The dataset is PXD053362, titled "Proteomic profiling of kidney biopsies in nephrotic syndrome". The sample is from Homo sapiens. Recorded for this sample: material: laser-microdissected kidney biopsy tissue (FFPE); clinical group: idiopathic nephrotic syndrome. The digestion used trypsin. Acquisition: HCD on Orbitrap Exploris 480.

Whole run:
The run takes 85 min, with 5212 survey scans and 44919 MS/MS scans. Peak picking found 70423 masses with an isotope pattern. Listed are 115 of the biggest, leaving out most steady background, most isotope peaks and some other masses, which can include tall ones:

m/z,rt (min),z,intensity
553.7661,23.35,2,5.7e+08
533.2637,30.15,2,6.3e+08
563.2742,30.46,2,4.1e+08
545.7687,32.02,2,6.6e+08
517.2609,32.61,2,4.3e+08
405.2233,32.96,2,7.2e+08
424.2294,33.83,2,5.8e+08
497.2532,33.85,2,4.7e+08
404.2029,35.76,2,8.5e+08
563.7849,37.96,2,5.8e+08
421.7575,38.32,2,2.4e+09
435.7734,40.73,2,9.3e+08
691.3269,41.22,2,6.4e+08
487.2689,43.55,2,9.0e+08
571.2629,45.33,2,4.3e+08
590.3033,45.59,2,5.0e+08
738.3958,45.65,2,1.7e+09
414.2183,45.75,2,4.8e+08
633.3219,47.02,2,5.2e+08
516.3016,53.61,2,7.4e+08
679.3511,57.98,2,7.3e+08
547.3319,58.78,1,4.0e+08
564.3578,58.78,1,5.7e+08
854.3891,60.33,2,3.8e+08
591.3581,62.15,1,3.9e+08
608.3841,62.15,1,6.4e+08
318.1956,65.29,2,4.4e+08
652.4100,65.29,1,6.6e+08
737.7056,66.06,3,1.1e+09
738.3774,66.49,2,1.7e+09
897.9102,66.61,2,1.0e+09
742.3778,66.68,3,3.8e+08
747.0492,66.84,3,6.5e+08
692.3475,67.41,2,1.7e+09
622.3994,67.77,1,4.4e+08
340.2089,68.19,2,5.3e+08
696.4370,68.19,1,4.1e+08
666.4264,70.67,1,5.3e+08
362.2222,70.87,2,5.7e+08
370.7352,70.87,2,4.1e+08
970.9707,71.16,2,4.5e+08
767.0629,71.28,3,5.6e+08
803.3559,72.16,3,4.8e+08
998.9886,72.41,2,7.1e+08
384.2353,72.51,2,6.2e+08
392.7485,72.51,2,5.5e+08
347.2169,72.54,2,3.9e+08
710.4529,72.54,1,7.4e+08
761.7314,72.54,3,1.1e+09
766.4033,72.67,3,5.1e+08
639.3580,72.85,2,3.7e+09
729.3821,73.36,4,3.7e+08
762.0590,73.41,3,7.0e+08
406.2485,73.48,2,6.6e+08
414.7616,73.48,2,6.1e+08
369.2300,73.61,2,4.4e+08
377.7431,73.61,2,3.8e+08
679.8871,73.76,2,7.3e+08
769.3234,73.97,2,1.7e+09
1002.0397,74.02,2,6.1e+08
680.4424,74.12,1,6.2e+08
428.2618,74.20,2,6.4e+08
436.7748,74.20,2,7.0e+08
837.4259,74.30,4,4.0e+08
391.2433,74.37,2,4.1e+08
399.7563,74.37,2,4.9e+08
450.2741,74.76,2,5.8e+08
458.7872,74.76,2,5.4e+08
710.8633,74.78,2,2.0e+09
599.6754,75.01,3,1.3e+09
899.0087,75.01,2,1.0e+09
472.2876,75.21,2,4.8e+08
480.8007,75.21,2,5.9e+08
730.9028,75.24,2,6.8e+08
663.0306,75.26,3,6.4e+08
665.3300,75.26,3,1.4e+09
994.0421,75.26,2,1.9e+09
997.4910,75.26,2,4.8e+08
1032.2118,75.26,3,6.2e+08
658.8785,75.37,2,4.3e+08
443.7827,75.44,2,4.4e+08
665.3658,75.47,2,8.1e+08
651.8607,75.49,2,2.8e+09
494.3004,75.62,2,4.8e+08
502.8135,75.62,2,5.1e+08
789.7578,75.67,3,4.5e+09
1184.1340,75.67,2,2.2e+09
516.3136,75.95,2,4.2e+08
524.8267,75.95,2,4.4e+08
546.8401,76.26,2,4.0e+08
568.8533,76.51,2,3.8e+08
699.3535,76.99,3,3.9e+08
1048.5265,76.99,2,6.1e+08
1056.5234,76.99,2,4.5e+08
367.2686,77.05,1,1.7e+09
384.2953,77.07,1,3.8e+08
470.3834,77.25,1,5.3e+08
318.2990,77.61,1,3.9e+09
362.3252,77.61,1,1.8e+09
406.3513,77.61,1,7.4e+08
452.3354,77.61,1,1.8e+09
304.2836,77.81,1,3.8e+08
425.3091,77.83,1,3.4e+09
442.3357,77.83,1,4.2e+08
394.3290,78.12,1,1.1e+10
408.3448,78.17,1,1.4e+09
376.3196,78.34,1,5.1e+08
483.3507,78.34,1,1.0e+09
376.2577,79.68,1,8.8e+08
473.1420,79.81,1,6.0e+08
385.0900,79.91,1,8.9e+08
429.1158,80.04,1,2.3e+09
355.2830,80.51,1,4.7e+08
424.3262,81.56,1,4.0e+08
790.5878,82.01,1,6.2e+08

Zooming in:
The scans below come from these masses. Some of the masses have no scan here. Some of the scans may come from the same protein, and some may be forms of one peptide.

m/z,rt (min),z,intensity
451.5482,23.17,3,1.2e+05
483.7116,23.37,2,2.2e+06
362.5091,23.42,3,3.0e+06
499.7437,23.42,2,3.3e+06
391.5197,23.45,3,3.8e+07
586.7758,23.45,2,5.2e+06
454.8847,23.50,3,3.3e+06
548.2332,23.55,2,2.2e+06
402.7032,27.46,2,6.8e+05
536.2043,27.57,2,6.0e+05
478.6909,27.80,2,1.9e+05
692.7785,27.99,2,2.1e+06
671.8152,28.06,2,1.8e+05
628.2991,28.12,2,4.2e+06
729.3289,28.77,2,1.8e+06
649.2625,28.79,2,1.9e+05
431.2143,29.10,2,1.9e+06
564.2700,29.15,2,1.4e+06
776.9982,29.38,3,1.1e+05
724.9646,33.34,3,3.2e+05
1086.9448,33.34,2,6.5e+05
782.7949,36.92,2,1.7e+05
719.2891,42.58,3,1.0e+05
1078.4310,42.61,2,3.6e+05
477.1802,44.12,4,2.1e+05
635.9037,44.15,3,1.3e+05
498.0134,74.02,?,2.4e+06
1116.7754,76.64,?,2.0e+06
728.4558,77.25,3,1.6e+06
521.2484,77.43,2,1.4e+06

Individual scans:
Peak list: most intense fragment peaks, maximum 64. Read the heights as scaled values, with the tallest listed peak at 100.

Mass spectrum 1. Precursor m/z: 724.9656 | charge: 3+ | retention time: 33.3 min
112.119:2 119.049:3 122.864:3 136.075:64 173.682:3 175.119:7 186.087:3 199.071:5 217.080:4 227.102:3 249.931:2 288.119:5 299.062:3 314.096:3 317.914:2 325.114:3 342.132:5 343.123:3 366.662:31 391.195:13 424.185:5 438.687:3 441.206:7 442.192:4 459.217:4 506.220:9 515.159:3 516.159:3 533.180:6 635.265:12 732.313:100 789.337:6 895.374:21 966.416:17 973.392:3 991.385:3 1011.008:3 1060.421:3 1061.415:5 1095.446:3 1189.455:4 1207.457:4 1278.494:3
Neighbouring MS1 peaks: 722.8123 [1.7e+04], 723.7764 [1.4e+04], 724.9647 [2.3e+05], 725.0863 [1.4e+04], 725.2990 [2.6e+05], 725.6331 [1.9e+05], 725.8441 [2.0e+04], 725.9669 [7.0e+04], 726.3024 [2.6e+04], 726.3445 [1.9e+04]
Explained peaks: {"175.12": "y1", "391.20": "y3", "506.22": "y4", "635.27": "y5", "732.31": "y6", "366.66": "y6^2", "895.37": "y7", "966.42": "y8", "1095.45": "y9", "186.09": "b2", "459.22": "b5", "789.34": "b8", "991.39": "b10", "1207.46": "b12", "1278.49": "b13", "343.12": "b4-17", "441.21": "b5-18", "442.19": "b5-17", "973.39": "b10-18", "1060.42": "b11-18", "1061.42": "b11-17", "1189.46": "b12-18", "199.07": "int SE-18", "217.08": "int SE", "227.10": "int PE", "288.12": "int SEA", "342.13": "int PED", "136.08": "imm Y"}
Peptide matches:
1. QGSSVSQDSDSEAYPEDSER (prob. 99%)
Source protein: Filaggrin (FLG, P20930), a common contaminant

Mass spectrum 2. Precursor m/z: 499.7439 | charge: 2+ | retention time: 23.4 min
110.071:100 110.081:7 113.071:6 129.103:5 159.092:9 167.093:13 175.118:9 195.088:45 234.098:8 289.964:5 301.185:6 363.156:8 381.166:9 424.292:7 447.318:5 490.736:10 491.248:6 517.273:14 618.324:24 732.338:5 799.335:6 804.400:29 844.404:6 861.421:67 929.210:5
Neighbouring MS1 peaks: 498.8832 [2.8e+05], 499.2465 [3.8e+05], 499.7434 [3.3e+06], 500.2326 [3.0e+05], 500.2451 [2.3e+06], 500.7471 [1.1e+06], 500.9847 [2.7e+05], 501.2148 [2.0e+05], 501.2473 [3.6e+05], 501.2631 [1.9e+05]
Explained peaks: {"175.12": "y1", "517.27": "y5", "618.32": "y6", "804.40": "y7", "861.42": "y8", "195.09": "b2", "381.17": "b3", "844.40": "y8-17", "363.16": "b3-18", "167.09": "a2", "490.74": "precursor-18^2", "110.07": "imm H", "159.09": "imm W"}
Peptide matches:
1. HGWTGPSTR (prob. 99%)
Source protein: Filaggrin (FLG, P20930), a common contaminant

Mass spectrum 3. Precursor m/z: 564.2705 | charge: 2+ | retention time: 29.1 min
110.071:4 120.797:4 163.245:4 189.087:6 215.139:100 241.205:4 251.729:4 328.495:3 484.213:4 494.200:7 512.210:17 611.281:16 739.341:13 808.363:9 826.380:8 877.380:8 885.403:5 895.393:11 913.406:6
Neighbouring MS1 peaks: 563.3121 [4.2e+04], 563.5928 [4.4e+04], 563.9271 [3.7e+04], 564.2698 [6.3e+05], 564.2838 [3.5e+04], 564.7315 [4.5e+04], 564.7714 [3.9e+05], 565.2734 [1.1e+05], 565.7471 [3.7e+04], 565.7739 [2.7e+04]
Explained peaks: {"215.14": "y2", "512.21": "b5", "611.28": "b6", "739.34": "b7", "826.38": "b8", "913.41": "b9", "494.20": "b5-18", "808.36": "b8-18", "895.39": "b9-18", "189.09": "a2", "110.07": "imm H"}
Peptide matches:
1. DTASHVQSSPV (prob. 99%)
Source protein: Filaggrin (FLG, P20930), a common contaminant

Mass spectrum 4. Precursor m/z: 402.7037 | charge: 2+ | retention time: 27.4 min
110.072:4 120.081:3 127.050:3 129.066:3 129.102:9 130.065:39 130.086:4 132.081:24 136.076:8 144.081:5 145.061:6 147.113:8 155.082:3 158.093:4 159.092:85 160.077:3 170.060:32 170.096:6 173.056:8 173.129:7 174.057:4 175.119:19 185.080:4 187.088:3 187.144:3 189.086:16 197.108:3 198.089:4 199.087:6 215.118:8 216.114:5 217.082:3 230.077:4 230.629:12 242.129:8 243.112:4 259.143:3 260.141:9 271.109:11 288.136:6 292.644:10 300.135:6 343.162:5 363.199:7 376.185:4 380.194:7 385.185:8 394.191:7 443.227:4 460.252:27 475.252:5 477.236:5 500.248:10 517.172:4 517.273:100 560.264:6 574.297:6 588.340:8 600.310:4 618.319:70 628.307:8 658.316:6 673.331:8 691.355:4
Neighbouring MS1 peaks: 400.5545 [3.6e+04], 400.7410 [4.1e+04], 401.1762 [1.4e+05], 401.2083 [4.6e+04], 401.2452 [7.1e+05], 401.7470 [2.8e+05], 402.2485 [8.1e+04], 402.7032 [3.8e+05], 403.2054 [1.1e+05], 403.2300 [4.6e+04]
Against scan 2, this peptide measures about 194.08 Da lighter. Recurring here: that scan's y1, y5 and y6.
Explained peaks: {"175.12": "y1", "363.20": "y3", "460.25": "y4", "230.63": "y4^2", "517.27": "y5", "259.14": "y5^2", "618.32": "y6", "288.14": "b2", "158.09": "y1-17", "443.23": "y4-17", "500.25": "y5-17", "600.31": "y6-18", "260.14": "a2", "394.19": "precursor-17^2", "155.08": "int GP", "189.09": "int ST", "343.16": "int TGPS", "159.09": "imm W"}
Peptide matches:
1. WTGPSTR (prob. 98%)
Source protein: Filaggrin (FLG, P20930), a common contaminant

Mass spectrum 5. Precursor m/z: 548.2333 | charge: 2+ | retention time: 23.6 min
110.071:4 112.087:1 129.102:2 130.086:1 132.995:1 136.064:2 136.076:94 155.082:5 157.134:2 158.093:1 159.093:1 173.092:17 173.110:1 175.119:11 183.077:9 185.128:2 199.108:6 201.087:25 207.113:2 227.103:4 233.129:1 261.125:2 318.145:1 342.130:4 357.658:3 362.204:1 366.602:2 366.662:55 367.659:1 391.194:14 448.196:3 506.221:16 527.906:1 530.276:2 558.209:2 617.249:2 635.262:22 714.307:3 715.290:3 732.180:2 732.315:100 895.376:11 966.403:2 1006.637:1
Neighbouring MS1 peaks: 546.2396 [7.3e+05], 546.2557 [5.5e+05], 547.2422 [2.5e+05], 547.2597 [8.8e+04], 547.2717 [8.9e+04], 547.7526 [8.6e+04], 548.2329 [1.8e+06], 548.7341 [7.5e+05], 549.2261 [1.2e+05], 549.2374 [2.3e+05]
Relative to scan 1, the neutral mass is about 1077.42 Da lighter. Recurring here: scan 1's y1, y3, y4, y5, y6, y6^2 and y7.
Explained peaks: {"175.12": "y1", "391.19": "y3", "506.22": "y4", "635.26": "y5", "732.32": "y6", "366.66": "y6^2", "895.38": "y7", "448.20": "y7^2", "201.09": "b2", "158.09": "y1-17", "617.25": "y5-18", "714.31": "y6-18", "715.29": "y6-17", "357.66": "y6-18^2", "183.08": "b2-18", "173.09": "a2", "199.11": "int PE-28", "227.10": "int PE", "233.13": "int YP-28", "261.13": "int YP", "342.13": "int PED", "112.09": "imm R-17", "136.08": "imm Y"}
Peptide matches:
1. EAYPEDSER (prob. 99%)
Source protein: Filaggrin (FLG, P20930), a common contaminant

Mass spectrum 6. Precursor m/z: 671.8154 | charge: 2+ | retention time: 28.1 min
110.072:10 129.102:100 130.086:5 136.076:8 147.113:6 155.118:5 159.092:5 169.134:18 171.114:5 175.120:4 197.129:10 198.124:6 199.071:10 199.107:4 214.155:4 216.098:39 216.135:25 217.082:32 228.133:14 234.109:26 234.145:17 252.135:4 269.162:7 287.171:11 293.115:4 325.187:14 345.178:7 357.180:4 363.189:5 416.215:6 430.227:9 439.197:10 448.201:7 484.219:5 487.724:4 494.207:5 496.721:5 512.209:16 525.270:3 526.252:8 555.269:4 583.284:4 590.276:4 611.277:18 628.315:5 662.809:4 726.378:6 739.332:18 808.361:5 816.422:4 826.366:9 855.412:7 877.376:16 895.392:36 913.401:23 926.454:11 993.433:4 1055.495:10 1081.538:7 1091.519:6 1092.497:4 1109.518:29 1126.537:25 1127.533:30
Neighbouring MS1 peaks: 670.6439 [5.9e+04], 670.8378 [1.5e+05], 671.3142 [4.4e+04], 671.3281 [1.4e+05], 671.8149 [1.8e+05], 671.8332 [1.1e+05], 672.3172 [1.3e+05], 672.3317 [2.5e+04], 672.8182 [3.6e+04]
Against scan 3, the neutral mass is about 215.09 Da heavier. Recurring here: that scan's b5, b6, b7, b8 and b9. Moved by the same mass: scan 3's y2 to 430.23 (y4 here).
Explained peaks: {"234.11": "y2", "430.23": "y4", "1055.50": "y10", "1126.54": "y11", "217.08": "b2", "512.21": "b5", "611.28": "b6", "739.33": "b7", "826.37": "b8", "913.40": "b9", "1109.52": "b11", "555.27": "b11^2", "216.10": "y2-18", "199.07": "b2-18", "494.21": "b5-18", "808.36": "b8-18", "895.39": "b9-18", "448.20": "b9-18^2", "993.43": "b10-17", "496.72": "b10-18^2", "1091.52": "b11-18", "1092.50": "b11-17", "583.28": "a6", "662.81": "precursor-18^2", "169.13": "int PV-28", "197.13": "int PV", "228.13": "int VQ", "325.19": "int PVQ", "110.07": "imm H", "1127.53": "y11+i"}
Peptide matches:
1. DTASHVQSSPVQS (prob. 99%)
Source protein: Filaggrin (FLG, P20930), a common contaminant

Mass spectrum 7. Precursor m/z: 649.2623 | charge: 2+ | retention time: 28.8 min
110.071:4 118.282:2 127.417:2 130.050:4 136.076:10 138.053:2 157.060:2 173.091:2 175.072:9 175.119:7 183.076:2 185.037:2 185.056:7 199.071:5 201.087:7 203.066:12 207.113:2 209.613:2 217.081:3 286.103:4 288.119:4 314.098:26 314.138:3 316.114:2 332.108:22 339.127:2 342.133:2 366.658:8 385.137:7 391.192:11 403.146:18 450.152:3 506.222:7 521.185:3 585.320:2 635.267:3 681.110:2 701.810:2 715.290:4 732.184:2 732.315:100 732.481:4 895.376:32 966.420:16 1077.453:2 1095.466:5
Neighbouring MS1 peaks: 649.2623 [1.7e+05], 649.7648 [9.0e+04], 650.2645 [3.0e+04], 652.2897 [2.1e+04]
Against scan 5, the neutral mass is about 202.06 Da heavier. Shared peaks include scan 5's y1, y3, y4, y5, y6, y6^2 and y7. Moved by the same mass: scan 5's b2 to 403.15 (b4 here).
Explained peaks: {"175.12": "y1", "391.19": "y3", "506.22": "y4", "635.27": "y5", "732.32": "y6", "366.66": "y6^2", "895.38": "y7", "966.42": "y8", "1095.47": "y9", "203.07": "b2", "332.11": "b3", "403.15": "b4", "715.29": "y6-17", "1077.45": "y9-18", "185.06": "b2-18", "314.10": "b3-18", "385.14": "b4-18", "175.07": "a2", "173.09": "int EA-28", "183.08": "int EA-18", "199.07": "int SE-18", "201.09": "int EA", "217.08": "int SE", "288.12": "int SEA", "136.08": "imm Y"}
Peptide matches:
1. DSEAYPEDSER (prob. 99%)
Source protein: Filaggrin (FLG, P20930), a common contaminant

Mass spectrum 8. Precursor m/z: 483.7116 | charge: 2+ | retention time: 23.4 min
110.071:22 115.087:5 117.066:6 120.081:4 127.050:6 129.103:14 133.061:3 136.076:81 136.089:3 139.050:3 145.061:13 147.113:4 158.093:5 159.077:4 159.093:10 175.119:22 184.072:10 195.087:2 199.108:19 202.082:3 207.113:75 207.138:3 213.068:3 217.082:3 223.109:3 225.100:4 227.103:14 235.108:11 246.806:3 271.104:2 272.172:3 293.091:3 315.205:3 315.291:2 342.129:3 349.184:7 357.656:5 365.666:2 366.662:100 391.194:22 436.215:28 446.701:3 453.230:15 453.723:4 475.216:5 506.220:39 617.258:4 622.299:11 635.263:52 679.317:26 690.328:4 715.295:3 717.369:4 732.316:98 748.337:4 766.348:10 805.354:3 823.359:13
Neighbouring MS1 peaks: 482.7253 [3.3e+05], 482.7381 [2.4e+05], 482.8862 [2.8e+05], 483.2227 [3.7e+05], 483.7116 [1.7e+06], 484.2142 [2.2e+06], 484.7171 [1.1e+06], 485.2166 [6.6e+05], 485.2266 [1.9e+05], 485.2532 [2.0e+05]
Compared with scan 5, this peptide measures about 129.04 Da lighter. The peaks in common include scan 5's y1, y3, y4, y5, y6 and y6^2.
Explained peaks: {"175.12": "y1", "391.19": "y3", "506.22": "y4", "635.26": "y5", "732.32": "y6", "366.66": "y6^2", "235.11": "b2", "158.09": "y1-17", "617.26": "y5-18", "715.30": "y6-17", "357.66": "y6-18^2", "207.11": "a2", "199.11": "int PE-28", "217.08": "int SE", "227.10": "int PE", "342.13": "int PED", "136.08": "imm Y"}
Peptide matches:
1. AYPEDSER (prob. 99%)
Source protein: Filaggrin (FLG, P20930), a common contaminant

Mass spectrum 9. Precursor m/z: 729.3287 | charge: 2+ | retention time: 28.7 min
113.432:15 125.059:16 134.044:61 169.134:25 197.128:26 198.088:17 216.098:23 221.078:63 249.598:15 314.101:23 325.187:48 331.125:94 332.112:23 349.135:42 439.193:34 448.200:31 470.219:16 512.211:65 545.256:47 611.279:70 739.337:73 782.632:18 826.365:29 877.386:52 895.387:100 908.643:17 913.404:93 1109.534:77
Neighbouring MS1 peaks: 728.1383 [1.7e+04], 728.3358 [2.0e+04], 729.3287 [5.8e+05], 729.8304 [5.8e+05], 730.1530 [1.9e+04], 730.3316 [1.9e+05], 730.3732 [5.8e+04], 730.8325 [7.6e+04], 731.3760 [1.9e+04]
Relative to scan 6, this peptide measures about 115.03 Da heavier. Shared peaks include scan 6's b5, b6, b7, b8, b9 and b11. Moved by the same mass: scan 6's y2 to 349.14 (y3 here), y4 to 545.26 (y5 here).
Explained peaks: {"134.04": "y1", "221.08": "y2", "349.14": "y3", "448.20": "y4", "545.26": "y5", "512.21": "b5", "611.28": "b6", "739.34": "b7", "826.37": "b8", "913.40": "b9", "1109.53": "b11", "331.13": "y3-18", "332.11": "y3-17", "895.39": "b9-18", "169.13": "int PV-28", "197.13": "int PV", "198.09": "int QS-18", "216.10": "int QS", "325.19": "int PVQ"}
Peptide matches:
1. DTASHVQSSPVQSD (prob. 99%)
Source protein: Filaggrin (FLG, P20930), a common contaminant

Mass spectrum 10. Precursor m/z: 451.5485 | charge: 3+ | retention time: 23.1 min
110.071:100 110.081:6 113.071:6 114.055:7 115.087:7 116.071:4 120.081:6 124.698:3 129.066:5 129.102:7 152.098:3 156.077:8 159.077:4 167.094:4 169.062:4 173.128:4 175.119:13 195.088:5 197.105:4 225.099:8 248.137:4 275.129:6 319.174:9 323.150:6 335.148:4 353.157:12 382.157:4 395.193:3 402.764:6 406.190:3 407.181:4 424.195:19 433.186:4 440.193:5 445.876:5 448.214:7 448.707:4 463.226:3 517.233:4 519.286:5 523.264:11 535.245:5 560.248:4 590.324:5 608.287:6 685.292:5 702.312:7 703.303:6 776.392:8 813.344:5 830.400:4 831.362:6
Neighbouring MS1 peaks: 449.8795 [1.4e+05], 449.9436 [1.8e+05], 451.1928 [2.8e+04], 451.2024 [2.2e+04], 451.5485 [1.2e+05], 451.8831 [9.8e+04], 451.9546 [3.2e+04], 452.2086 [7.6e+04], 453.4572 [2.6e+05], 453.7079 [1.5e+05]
Explained peaks: {"175.12": "y1", "319.17": "y3", "448.21": "y4", "517.23": "y5", "323.15": "y6^2", "702.31": "y7", "608.29": "y12^2", "225.10": "b2", "353.16": "b3", "424.20": "b4", "523.26": "b5", "685.29": "y7-17", "813.34": "y8-17", "407.18": "y8-17^2", "335.15": "b3-18", "406.19": "b4-18", "197.11": "a2", "445.88": "precursor-17^3", "110.07": "imm H"}
Peptide matches:
1. HSQAVQGQS[Dehydrated]EGSR (prob. 75%)
2. HSQAVQGQSE[Dehydrated]GSR (prob. 5%)
The fragments leave the site open.
Source protein: Filaggrin (FLG, P20930), a common contaminant, if the peptide is right

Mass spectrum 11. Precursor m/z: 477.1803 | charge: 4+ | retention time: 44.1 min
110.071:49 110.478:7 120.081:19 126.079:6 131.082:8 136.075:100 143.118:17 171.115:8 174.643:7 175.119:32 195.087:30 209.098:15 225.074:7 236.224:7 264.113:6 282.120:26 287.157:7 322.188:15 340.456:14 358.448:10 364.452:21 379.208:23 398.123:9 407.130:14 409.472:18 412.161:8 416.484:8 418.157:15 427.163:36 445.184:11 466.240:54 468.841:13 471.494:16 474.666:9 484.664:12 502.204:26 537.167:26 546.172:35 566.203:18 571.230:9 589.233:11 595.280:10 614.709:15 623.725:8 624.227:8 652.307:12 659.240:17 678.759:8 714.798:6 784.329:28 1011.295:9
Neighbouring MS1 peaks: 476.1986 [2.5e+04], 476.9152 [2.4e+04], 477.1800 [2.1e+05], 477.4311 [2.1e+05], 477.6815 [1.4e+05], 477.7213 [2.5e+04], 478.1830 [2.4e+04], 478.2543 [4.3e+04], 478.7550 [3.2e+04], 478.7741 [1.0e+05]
Explained peaks: {"175.12": "y1", "322.19": "y2", "379.21": "y3", "466.24": "y4", "595.28": "y5", "652.31": "y6", "566.20": "y9^2", "623.73": "y10^2", "659.24": "y11^2", "195.09": "b2", "282.12": "b3", "445.18": "b4", "502.20": "b5", "589.23": "b6", "546.17": "b10^2", "614.71": "y10-18^2", "264.11": "b3-18", "571.23": "b6-18", "537.17": "b10-18^2", "110.07": "imm H", "120.08": "imm F", "136.08": "imm Y", "624.23": "y10^2+i"}
Peptide matches:
1. HGSYGSADYDYGESGFR with a calcium ion in place of two protons (+37.947 Da) (unlocalised) (prob. 90%)
Source protein: Filaggrin (FLG, P20930), a common contaminant

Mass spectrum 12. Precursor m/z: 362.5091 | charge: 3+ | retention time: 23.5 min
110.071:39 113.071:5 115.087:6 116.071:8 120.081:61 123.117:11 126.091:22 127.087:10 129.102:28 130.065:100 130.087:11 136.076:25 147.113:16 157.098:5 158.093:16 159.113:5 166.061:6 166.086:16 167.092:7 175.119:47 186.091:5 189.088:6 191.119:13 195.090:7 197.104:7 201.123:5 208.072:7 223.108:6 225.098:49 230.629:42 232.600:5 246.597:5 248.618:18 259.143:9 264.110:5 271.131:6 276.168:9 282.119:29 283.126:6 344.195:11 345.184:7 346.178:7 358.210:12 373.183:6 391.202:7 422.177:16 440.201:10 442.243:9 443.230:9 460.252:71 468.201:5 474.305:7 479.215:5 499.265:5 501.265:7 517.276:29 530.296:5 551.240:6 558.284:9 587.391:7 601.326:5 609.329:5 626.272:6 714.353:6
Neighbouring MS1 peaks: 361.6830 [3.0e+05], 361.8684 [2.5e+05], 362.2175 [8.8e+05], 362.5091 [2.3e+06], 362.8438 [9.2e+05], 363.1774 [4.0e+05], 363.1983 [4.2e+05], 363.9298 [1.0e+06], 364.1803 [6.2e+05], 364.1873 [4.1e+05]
Compared with scan 2, this peptide measures about 87.03 Da heavier. The two peak together, so the shorter may have broken off the longer in the ion source. Recurring here: scan 2's y1 and y5. Shifted by that mass: scan 2's b2 to 282.12 (b3 here), b3 to 468.20 (b4 here).
Explained peaks: {"175.12": "y1", "276.17": "y2", "460.25": "y4", "230.63": "y4^2", "517.28": "y5", "259.14": "y5^2", "225.10": "b2", "282.12": "b3", "468.20": "b4", "626.27": "b6", "158.09": "y1-17", "345.18": "y3-18", "346.18": "y3-17", "442.24": "y4-18", "443.23": "y4-17", "499.27": "y5-18", "264.11": "b3-18", "551.24": "b5-18", "197.10": "a2", "167.09": "int HG-28", "189.09": "int ST", "195.09": "int HG", "110.07": "imm H"}
Peptide matches:
1. SHGWTGPSTR (prob. 99%)
Source protein: Filaggrin (FLG, P20930), a common contaminant

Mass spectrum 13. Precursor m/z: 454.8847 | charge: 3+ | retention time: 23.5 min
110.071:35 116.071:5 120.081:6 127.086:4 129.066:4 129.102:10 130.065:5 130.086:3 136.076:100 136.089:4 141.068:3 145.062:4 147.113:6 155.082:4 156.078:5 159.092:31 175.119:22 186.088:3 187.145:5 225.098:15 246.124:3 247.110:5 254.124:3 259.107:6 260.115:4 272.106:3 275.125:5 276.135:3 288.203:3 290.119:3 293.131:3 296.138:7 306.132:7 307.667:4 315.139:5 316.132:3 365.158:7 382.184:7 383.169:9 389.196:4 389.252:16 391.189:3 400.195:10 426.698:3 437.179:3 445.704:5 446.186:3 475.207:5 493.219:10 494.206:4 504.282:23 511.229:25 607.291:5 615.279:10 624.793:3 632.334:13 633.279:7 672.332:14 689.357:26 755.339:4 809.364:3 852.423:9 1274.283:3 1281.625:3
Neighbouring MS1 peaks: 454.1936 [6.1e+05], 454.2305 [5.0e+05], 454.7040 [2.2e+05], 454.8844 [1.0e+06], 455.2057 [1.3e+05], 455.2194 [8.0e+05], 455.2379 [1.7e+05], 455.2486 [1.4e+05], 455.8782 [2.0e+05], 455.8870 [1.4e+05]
Explained peaks: {"175.12": "y1", "288.20": "y2", "389.25": "y3", "504.28": "y4", "632.33": "y5", "689.36": "y6", "852.42": "y7", "225.10": "b2", "296.14": "b3", "383.17": "b4", "511.23": "b5", "307.67": "y5-18^2", "672.33": "y6-17", "365.16": "b4-18", "493.22": "b5-18", "494.21": "b5-17", "247.11": "b5-18^2", "186.09": "int GQ", "110.07": "imm H", "136.08": "imm Y"}
Peptide matches:
1. HSASQYGQDTIR (prob. 99%)
Source protein: Filaggrin (FLG, P20930), a common contaminant

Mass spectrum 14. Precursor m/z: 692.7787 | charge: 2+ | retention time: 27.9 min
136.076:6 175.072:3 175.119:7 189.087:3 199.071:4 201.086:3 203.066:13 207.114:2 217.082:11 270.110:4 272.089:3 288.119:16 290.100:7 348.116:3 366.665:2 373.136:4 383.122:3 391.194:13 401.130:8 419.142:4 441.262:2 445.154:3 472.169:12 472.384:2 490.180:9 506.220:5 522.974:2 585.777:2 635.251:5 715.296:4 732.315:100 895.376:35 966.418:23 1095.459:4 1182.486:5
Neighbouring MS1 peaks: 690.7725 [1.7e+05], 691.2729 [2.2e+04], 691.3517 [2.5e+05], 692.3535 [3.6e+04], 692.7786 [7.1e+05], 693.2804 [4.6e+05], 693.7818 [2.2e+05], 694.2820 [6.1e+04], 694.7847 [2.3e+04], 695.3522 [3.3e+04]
Compared with scan 7, the neutral mass is about 87.03 Da heavier. Recurring here: that scan's y1, y3, y4, y6, y6^2, y7, y8 and y9. Shifted by that mass: scan 7's b2 to 290.10 (b3 here), b3 to 419.14 (b4 here), b4 to 490.18 (b5 here).
Explained peaks: {"175.12": "y1", "391.19": "y3", "506.22": "y4", "732.32": "y6", "366.67": "y6^2", "895.38": "y7", "966.42": "y8", "1095.46": "y9", "1182.49": "y10", "203.07": "b2", "290.10": "b3", "419.14": "b4", "490.18": "b5", "715.30": "y6-17", "272.09": "b3-18", "401.13": "b4-18", "472.17": "b5-18", "175.07": "a2", "189.09": "int SE-28", "199.07": "int SE-18", "201.09": "int EA", "217.08": "int SE", "270.11": "int SEA-18", "288.12": "int SEA", "136.08": "imm Y"}
Peptide matches:
1. SDSEAYPEDSER (prob. 99%)
Source protein: Filaggrin (FLG, P20930), a common contaminant

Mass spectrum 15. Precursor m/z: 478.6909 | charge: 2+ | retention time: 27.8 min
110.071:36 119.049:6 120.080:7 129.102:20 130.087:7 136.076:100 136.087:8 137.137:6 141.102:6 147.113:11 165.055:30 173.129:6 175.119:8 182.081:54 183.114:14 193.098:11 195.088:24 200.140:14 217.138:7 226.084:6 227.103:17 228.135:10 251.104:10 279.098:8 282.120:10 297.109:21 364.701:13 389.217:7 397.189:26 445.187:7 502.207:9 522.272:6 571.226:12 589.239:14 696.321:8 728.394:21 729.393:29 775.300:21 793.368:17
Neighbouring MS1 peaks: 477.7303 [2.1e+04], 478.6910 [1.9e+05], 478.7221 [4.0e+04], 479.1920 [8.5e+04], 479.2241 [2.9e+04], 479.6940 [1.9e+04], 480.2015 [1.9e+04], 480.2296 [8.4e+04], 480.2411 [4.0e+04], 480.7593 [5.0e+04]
Compared with scan 11, the neutral mass is about 949.32 Da lighter. Shared peaks include scan 11's b2, b3, b4, b5 and b6.
Explained peaks: {"182.08": "y1", "297.11": "y2", "195.09": "b2", "282.12": "b3", "445.19": "b4", "502.21": "b5", "589.24": "b6", "775.30": "b8", "279.10": "y2-18", "571.23": "b6-18", "251.10": "int SY", "110.07": "imm H", "136.08": "imm Y"}
Peptide matches:
1. HGSYGSADY (prob. 99%)
Source protein: Filaggrin (FLG, P20930), a common contaminant

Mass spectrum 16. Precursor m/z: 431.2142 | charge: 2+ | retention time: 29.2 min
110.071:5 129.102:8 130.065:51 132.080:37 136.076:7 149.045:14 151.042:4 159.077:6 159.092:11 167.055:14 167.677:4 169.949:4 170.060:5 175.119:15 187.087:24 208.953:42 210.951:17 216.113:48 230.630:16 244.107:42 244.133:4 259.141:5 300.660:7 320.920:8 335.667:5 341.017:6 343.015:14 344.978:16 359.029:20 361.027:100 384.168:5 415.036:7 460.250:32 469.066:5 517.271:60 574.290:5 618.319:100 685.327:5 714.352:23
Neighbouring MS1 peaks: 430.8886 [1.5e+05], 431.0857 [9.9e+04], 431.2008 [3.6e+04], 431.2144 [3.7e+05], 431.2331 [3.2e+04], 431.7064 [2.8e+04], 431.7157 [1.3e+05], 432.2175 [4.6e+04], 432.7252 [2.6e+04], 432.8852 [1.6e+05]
Against scan 4, the neutral mass is about 57.02 Da heavier. Shared peaks include that scan's y1, y4, y4^2, y5, y5^2 and y6.
Explained peaks: {"175.12": "y1", "460.25": "y4", "230.63": "y4^2", "517.27": "y5", "259.14": "y5^2", "618.32": "y6", "244.11": "b2", "300.66": "y6-18^2", "384.17": "b4-18", "216.11": "a2", "159.08": "int TG", "159.09": "imm W"}
Peptide matches:
1. GWTGPSTR (prob. 95%)
Source protein: Filaggrin (FLG, P20930), a common contaminant

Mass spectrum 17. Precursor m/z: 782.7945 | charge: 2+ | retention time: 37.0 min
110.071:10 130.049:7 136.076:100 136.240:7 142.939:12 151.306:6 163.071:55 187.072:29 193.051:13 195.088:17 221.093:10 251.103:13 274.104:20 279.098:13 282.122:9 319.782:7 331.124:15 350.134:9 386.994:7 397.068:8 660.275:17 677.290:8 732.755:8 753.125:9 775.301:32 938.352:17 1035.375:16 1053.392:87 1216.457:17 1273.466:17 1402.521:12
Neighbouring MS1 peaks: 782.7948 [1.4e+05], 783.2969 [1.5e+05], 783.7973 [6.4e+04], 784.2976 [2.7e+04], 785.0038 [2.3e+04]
Compared with scan 15, this peptide measures about 608.21 Da heavier. The peaks in common include scan 15's b2, b3 and b8. Moved by the same mass: that scan's b4 to 1053.39 (b10 here).
Explained peaks: {"163.07": "y2", "195.09": "b2", "282.12": "b3", "660.28": "b7", "775.30": "b8", "1053.39": "b10", "1216.46": "b11", "1273.47": "b12", "1402.52": "b13", "274.10": "y3-18", "331.12": "y4-18", "1035.38": "b10-18", "187.07": "int AD", "221.09": "int YG", "251.10": "int SY", "279.10": "int DY", "350.13": "int ADY", "110.07": "imm H", "136.08": "imm Y"}
Peptide matches:
1. HGSYGSADYDYGESG (prob. 99%)
Source protein: Filaggrin (FLG, P20930), a common contaminant

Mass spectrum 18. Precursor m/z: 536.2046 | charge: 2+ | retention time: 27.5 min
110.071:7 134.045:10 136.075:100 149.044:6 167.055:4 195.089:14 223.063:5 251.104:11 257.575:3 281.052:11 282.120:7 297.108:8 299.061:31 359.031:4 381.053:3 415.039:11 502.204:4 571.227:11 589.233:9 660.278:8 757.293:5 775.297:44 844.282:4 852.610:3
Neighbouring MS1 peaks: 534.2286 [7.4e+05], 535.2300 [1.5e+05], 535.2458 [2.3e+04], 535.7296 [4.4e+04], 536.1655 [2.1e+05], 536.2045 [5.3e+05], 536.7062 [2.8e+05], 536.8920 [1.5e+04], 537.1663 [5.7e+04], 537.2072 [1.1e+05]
Against scan 15, the neutral mass is about 115.03 Da heavier. Recurring here: that scan's b2, b3, b5, b6 and b8. Moved by the same mass: that scan's y1 to 297.11 (y2 here).
Explained peaks: {"134.05": "y1", "297.11": "y2", "195.09": "b2", "282.12": "b3", "502.20": "b5", "589.23": "b6", "660.28": "b7", "775.30": "b8", "571.23": "b6-18", "757.29": "b8-18", "251.10": "int SY", "110.07": "imm H", "136.08": "imm Y"}
Peptide matches:
1. HGSYGSADYD (prob. 99%)
Source protein: Filaggrin (FLG, P20930), a common contaminant

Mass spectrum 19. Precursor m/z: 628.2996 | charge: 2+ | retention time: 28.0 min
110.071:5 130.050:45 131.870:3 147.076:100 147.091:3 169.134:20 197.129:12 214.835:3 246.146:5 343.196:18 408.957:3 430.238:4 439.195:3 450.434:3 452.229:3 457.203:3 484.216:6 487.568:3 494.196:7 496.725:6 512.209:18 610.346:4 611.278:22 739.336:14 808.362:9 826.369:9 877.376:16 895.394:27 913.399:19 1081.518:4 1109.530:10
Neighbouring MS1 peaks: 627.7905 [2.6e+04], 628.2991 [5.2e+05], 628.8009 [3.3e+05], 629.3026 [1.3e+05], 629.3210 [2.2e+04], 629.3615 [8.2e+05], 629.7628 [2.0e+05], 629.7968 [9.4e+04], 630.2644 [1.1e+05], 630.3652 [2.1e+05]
Relative to scan 6, the neutral mass is about 87.03 Da lighter. Shared peaks include that scan's b5, b6, b7, b8, b9 and b11. Shifted by that mass: that scan's y2 to 147.08 (y1 here), y4 to 343.20 (y3 here).
Explained peaks: {"147.08": "y1", "246.15": "y2", "343.20": "y3", "512.21": "b5", "611.28": "b6", "739.34": "b7", "826.37": "b8", "913.40": "b9", "457.20": "b9^2", "1109.53": "b11", "130.05": "y1-17", "494.20": "b5-18", "808.36": "b8-18", "895.39": "b9-18", "496.73": "b10-18^2", "484.22": "a5", "169.13": "int PV-28", "197.13": "int PV", "110.07": "imm H"}
Peptide matches:
1. DTASHVQSSPVQ (prob. 99%)
Source protein: Filaggrin (FLG, P20930), a common contaminant

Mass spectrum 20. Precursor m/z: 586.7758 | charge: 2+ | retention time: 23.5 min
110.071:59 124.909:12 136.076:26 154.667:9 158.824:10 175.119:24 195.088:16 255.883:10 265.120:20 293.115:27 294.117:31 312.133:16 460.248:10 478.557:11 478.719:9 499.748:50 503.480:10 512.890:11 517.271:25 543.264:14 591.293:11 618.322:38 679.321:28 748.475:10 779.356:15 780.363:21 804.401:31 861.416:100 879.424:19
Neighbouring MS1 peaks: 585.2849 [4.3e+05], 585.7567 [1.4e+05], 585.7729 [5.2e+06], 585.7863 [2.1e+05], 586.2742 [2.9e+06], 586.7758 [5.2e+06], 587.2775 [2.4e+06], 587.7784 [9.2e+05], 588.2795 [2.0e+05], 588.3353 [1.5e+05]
Compared with scan 12, the neutral mass is about 87.03 Da heavier. The two peak together, so the shorter may have broken off the longer in the ion source. Shared peaks include that scan's y1, y4 and y5. Moved by the same mass: scan 12's b2 to 312.13 (b3 here).
Explained peaks: {"175.12": "y1", "460.25": "y4", "517.27": "y5", "618.32": "y6", "804.40": "y7", "861.42": "y8", "499.75": "y9^2", "543.26": "y10^2", "312.13": "b3", "294.12": "b3-18", "195.09": "int HG", "110.07": "imm H"}
Peptide matches:
1. SSHGWTGPSTR (prob. 99%)
Source protein: Filaggrin (FLG, P20930), a common contaminant

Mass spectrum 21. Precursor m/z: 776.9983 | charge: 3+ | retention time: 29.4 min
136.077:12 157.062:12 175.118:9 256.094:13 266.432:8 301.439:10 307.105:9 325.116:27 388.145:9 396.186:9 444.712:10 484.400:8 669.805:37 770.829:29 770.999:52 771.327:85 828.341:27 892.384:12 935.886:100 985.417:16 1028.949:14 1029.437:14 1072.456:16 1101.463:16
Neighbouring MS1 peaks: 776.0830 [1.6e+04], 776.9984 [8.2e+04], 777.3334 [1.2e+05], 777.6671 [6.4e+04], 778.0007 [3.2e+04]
Explained peaks: {"175.12": "y1", "396.19": "y6^2", "444.71": "y7^2", "669.81": "y11^2", "770.83": "y13^2", "828.34": "y14^2", "892.38": "y15^2", "935.89": "y16^2", "985.42": "y17^2", "1028.95": "y18^2", "1072.46": "y19^2", "256.09": "b3-17", "771.00": "precursor-18^3", "771.33": "precursor-17^3", "136.08": "imm Y"}
Peptide matches:
1. QGSSVSQDSDSEAYPEDSERR (prob. 99%)
Source protein: Filaggrin (FLG, P20930), a common contaminant

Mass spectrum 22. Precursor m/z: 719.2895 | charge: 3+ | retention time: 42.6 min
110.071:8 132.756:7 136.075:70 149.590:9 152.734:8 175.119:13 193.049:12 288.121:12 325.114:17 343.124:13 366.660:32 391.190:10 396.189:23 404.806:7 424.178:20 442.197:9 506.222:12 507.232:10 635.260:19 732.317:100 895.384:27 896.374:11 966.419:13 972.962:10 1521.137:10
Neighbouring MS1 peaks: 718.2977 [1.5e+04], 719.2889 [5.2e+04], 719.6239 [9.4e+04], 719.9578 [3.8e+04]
Relative to scan 1, this peptide measures about 17.03 Da lighter. Recurring here: that scan's y1, y3, y4, y5, y6, y6^2, y7 and y8. Moved by the same mass: that scan's b5 to 442.20.
Explained peaks: {"175.12": "y1", "391.19": "y3", "506.22": "y4", "635.26": "y5", "732.32": "y6", "366.66": "y6^2", "895.38": "y7", "966.42": "y8", "343.12": "b4", "442.20": "b5", "325.11": "b4-18", "424.18": "b5-18", "288.12": "int SEA", "136.08": "imm Y"}
Peptide matches:
1. [Gln->pyro-Glu]-QGSSVSQDSDSEAYPEDSER (prob. 90%)
Source protein: Filaggrin (FLG, P20930), a common contaminant

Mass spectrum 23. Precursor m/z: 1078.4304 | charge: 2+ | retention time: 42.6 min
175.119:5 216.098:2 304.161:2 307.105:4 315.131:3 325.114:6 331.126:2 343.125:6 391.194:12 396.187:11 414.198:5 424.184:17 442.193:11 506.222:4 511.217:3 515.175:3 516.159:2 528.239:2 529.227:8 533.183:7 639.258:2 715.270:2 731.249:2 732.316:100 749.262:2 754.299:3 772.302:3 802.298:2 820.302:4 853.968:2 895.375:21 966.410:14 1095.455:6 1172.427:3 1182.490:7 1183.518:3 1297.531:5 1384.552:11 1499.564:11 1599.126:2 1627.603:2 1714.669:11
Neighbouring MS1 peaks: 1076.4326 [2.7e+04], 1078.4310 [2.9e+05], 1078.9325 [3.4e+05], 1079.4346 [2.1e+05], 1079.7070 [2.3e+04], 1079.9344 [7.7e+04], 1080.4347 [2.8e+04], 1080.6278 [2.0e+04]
The same neutral mass as scan 22, in a different charge state and at about the same time. The peaks in common include that scan's b4, b5, y1, y3, y4, y6, y7 and y8.
Explained peaks: {"175.12": "y1", "304.16": "y2", "391.19": "y3", "506.22": "y4", "732.32": "y6", "895.38": "y7", "966.41": "y8", "1095.46": "y9", "1182.49": "y10", "1297.53": "y11", "1384.55": "y12", "1499.56": "y13", "1714.67": "y15", "343.13": "b4", "442.19": "b5", "529.23": "b6", "772.30": "b8", "325.11": "b4-18", "424.18": "b5-18", "511.22": "b6-18", "754.30": "b8-18", "1172.43": "b12-18", "315.13": "a4", "414.20": "a5", "216.10": "int SQ", "331.13": "int SQD"}
Peptide matches:
1. [Gln->pyro-Glu]-QGSSVSQDSDSEAYPEDSER (prob. 99%)
Source protein: Filaggrin (FLG, P20930), a common contaminant

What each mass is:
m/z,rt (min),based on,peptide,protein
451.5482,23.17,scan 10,HSQAVQGQS[Dehydrated]EGSR (uncertain),"FLG, a contaminant, if the peptide is right"
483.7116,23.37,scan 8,AYPEDSER,"FLG, a contaminant"
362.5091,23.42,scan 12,SHGWTGPSTR,"FLG, a contaminant"
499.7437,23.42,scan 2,HGWTGPSTR,"FLG, a contaminant"
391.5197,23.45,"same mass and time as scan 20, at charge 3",SSHGWTGPSTR,"FLG, a contaminant"
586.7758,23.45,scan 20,SSHGWTGPSTR,"FLG, a contaminant"
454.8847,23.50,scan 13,HSASQYGQDTIR,"FLG, a contaminant"
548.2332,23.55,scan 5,EAYPEDSER,"FLG, a contaminant"
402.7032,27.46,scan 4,WTGPSTR,"FLG, a contaminant"
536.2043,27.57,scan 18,HGSYGSADYD,"FLG, a contaminant"
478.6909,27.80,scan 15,HGSYGSADY,"FLG, a contaminant"
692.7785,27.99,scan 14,SDSEAYPEDSER,"FLG, a contaminant"
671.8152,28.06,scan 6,DTASHVQSSPVQS,"FLG, a contaminant"
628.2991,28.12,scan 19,DTASHVQSSPVQ,"FLG, a contaminant"
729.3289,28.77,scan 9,DTASHVQSSPVQSD,"FLG, a contaminant"
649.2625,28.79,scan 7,DSEAYPEDSER,"FLG, a contaminant"
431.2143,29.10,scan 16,GWTGPSTR,"FLG, a contaminant"
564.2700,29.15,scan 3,DTASHVQSSPV,"FLG, a contaminant"
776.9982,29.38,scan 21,QGSSVSQDSDSEAYPEDSERR,"FLG, a contaminant"
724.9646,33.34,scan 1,QGSSVSQDSDSEAYPEDSER,"FLG, a contaminant"
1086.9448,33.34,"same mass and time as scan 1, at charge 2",QGSSVSQDSDSEAYPEDSER,"FLG, a contaminant"
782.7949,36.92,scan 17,HGSYGSADYDYGESG,"FLG, a contaminant"
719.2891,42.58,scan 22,[Gln->pyro-Glu]-QGSSVSQDSDSEAYPEDSER,"FLG, a contaminant"
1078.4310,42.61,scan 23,[Gln->pyro-Glu]-QGSSVSQDSDSEAYPEDSER,"FLG, a contaminant"
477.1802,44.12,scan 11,"HGSYGSADYDYGESGFR and a calcium ion in place of two protons (+37.947 Da), position not fixed by the fragments","FLG, a contaminant"
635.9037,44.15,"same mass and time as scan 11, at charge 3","HGSYGSADYDYGESGFR and a calcium ion in place of two protons (+37.947 Da), position not fixed by the fragments","FLG, a contaminant"
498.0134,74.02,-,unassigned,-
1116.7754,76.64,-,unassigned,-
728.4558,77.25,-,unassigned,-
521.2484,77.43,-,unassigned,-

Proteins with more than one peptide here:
- Scans 1, 2, 3, 4, 5, 6, 7, 8, 9, 11, 12, 13, 14, 15, 16, 17, 18, 19, 20, 21, 22 and 23: 20 peptides of Filaggrin (FLG, P20930), a common contaminant. These scans cover residues 2750-2760, 3100-3111, 3859-3879, 3908-3921 and 3976-3992 of its 4061 residues. Scan 10 may belong here too.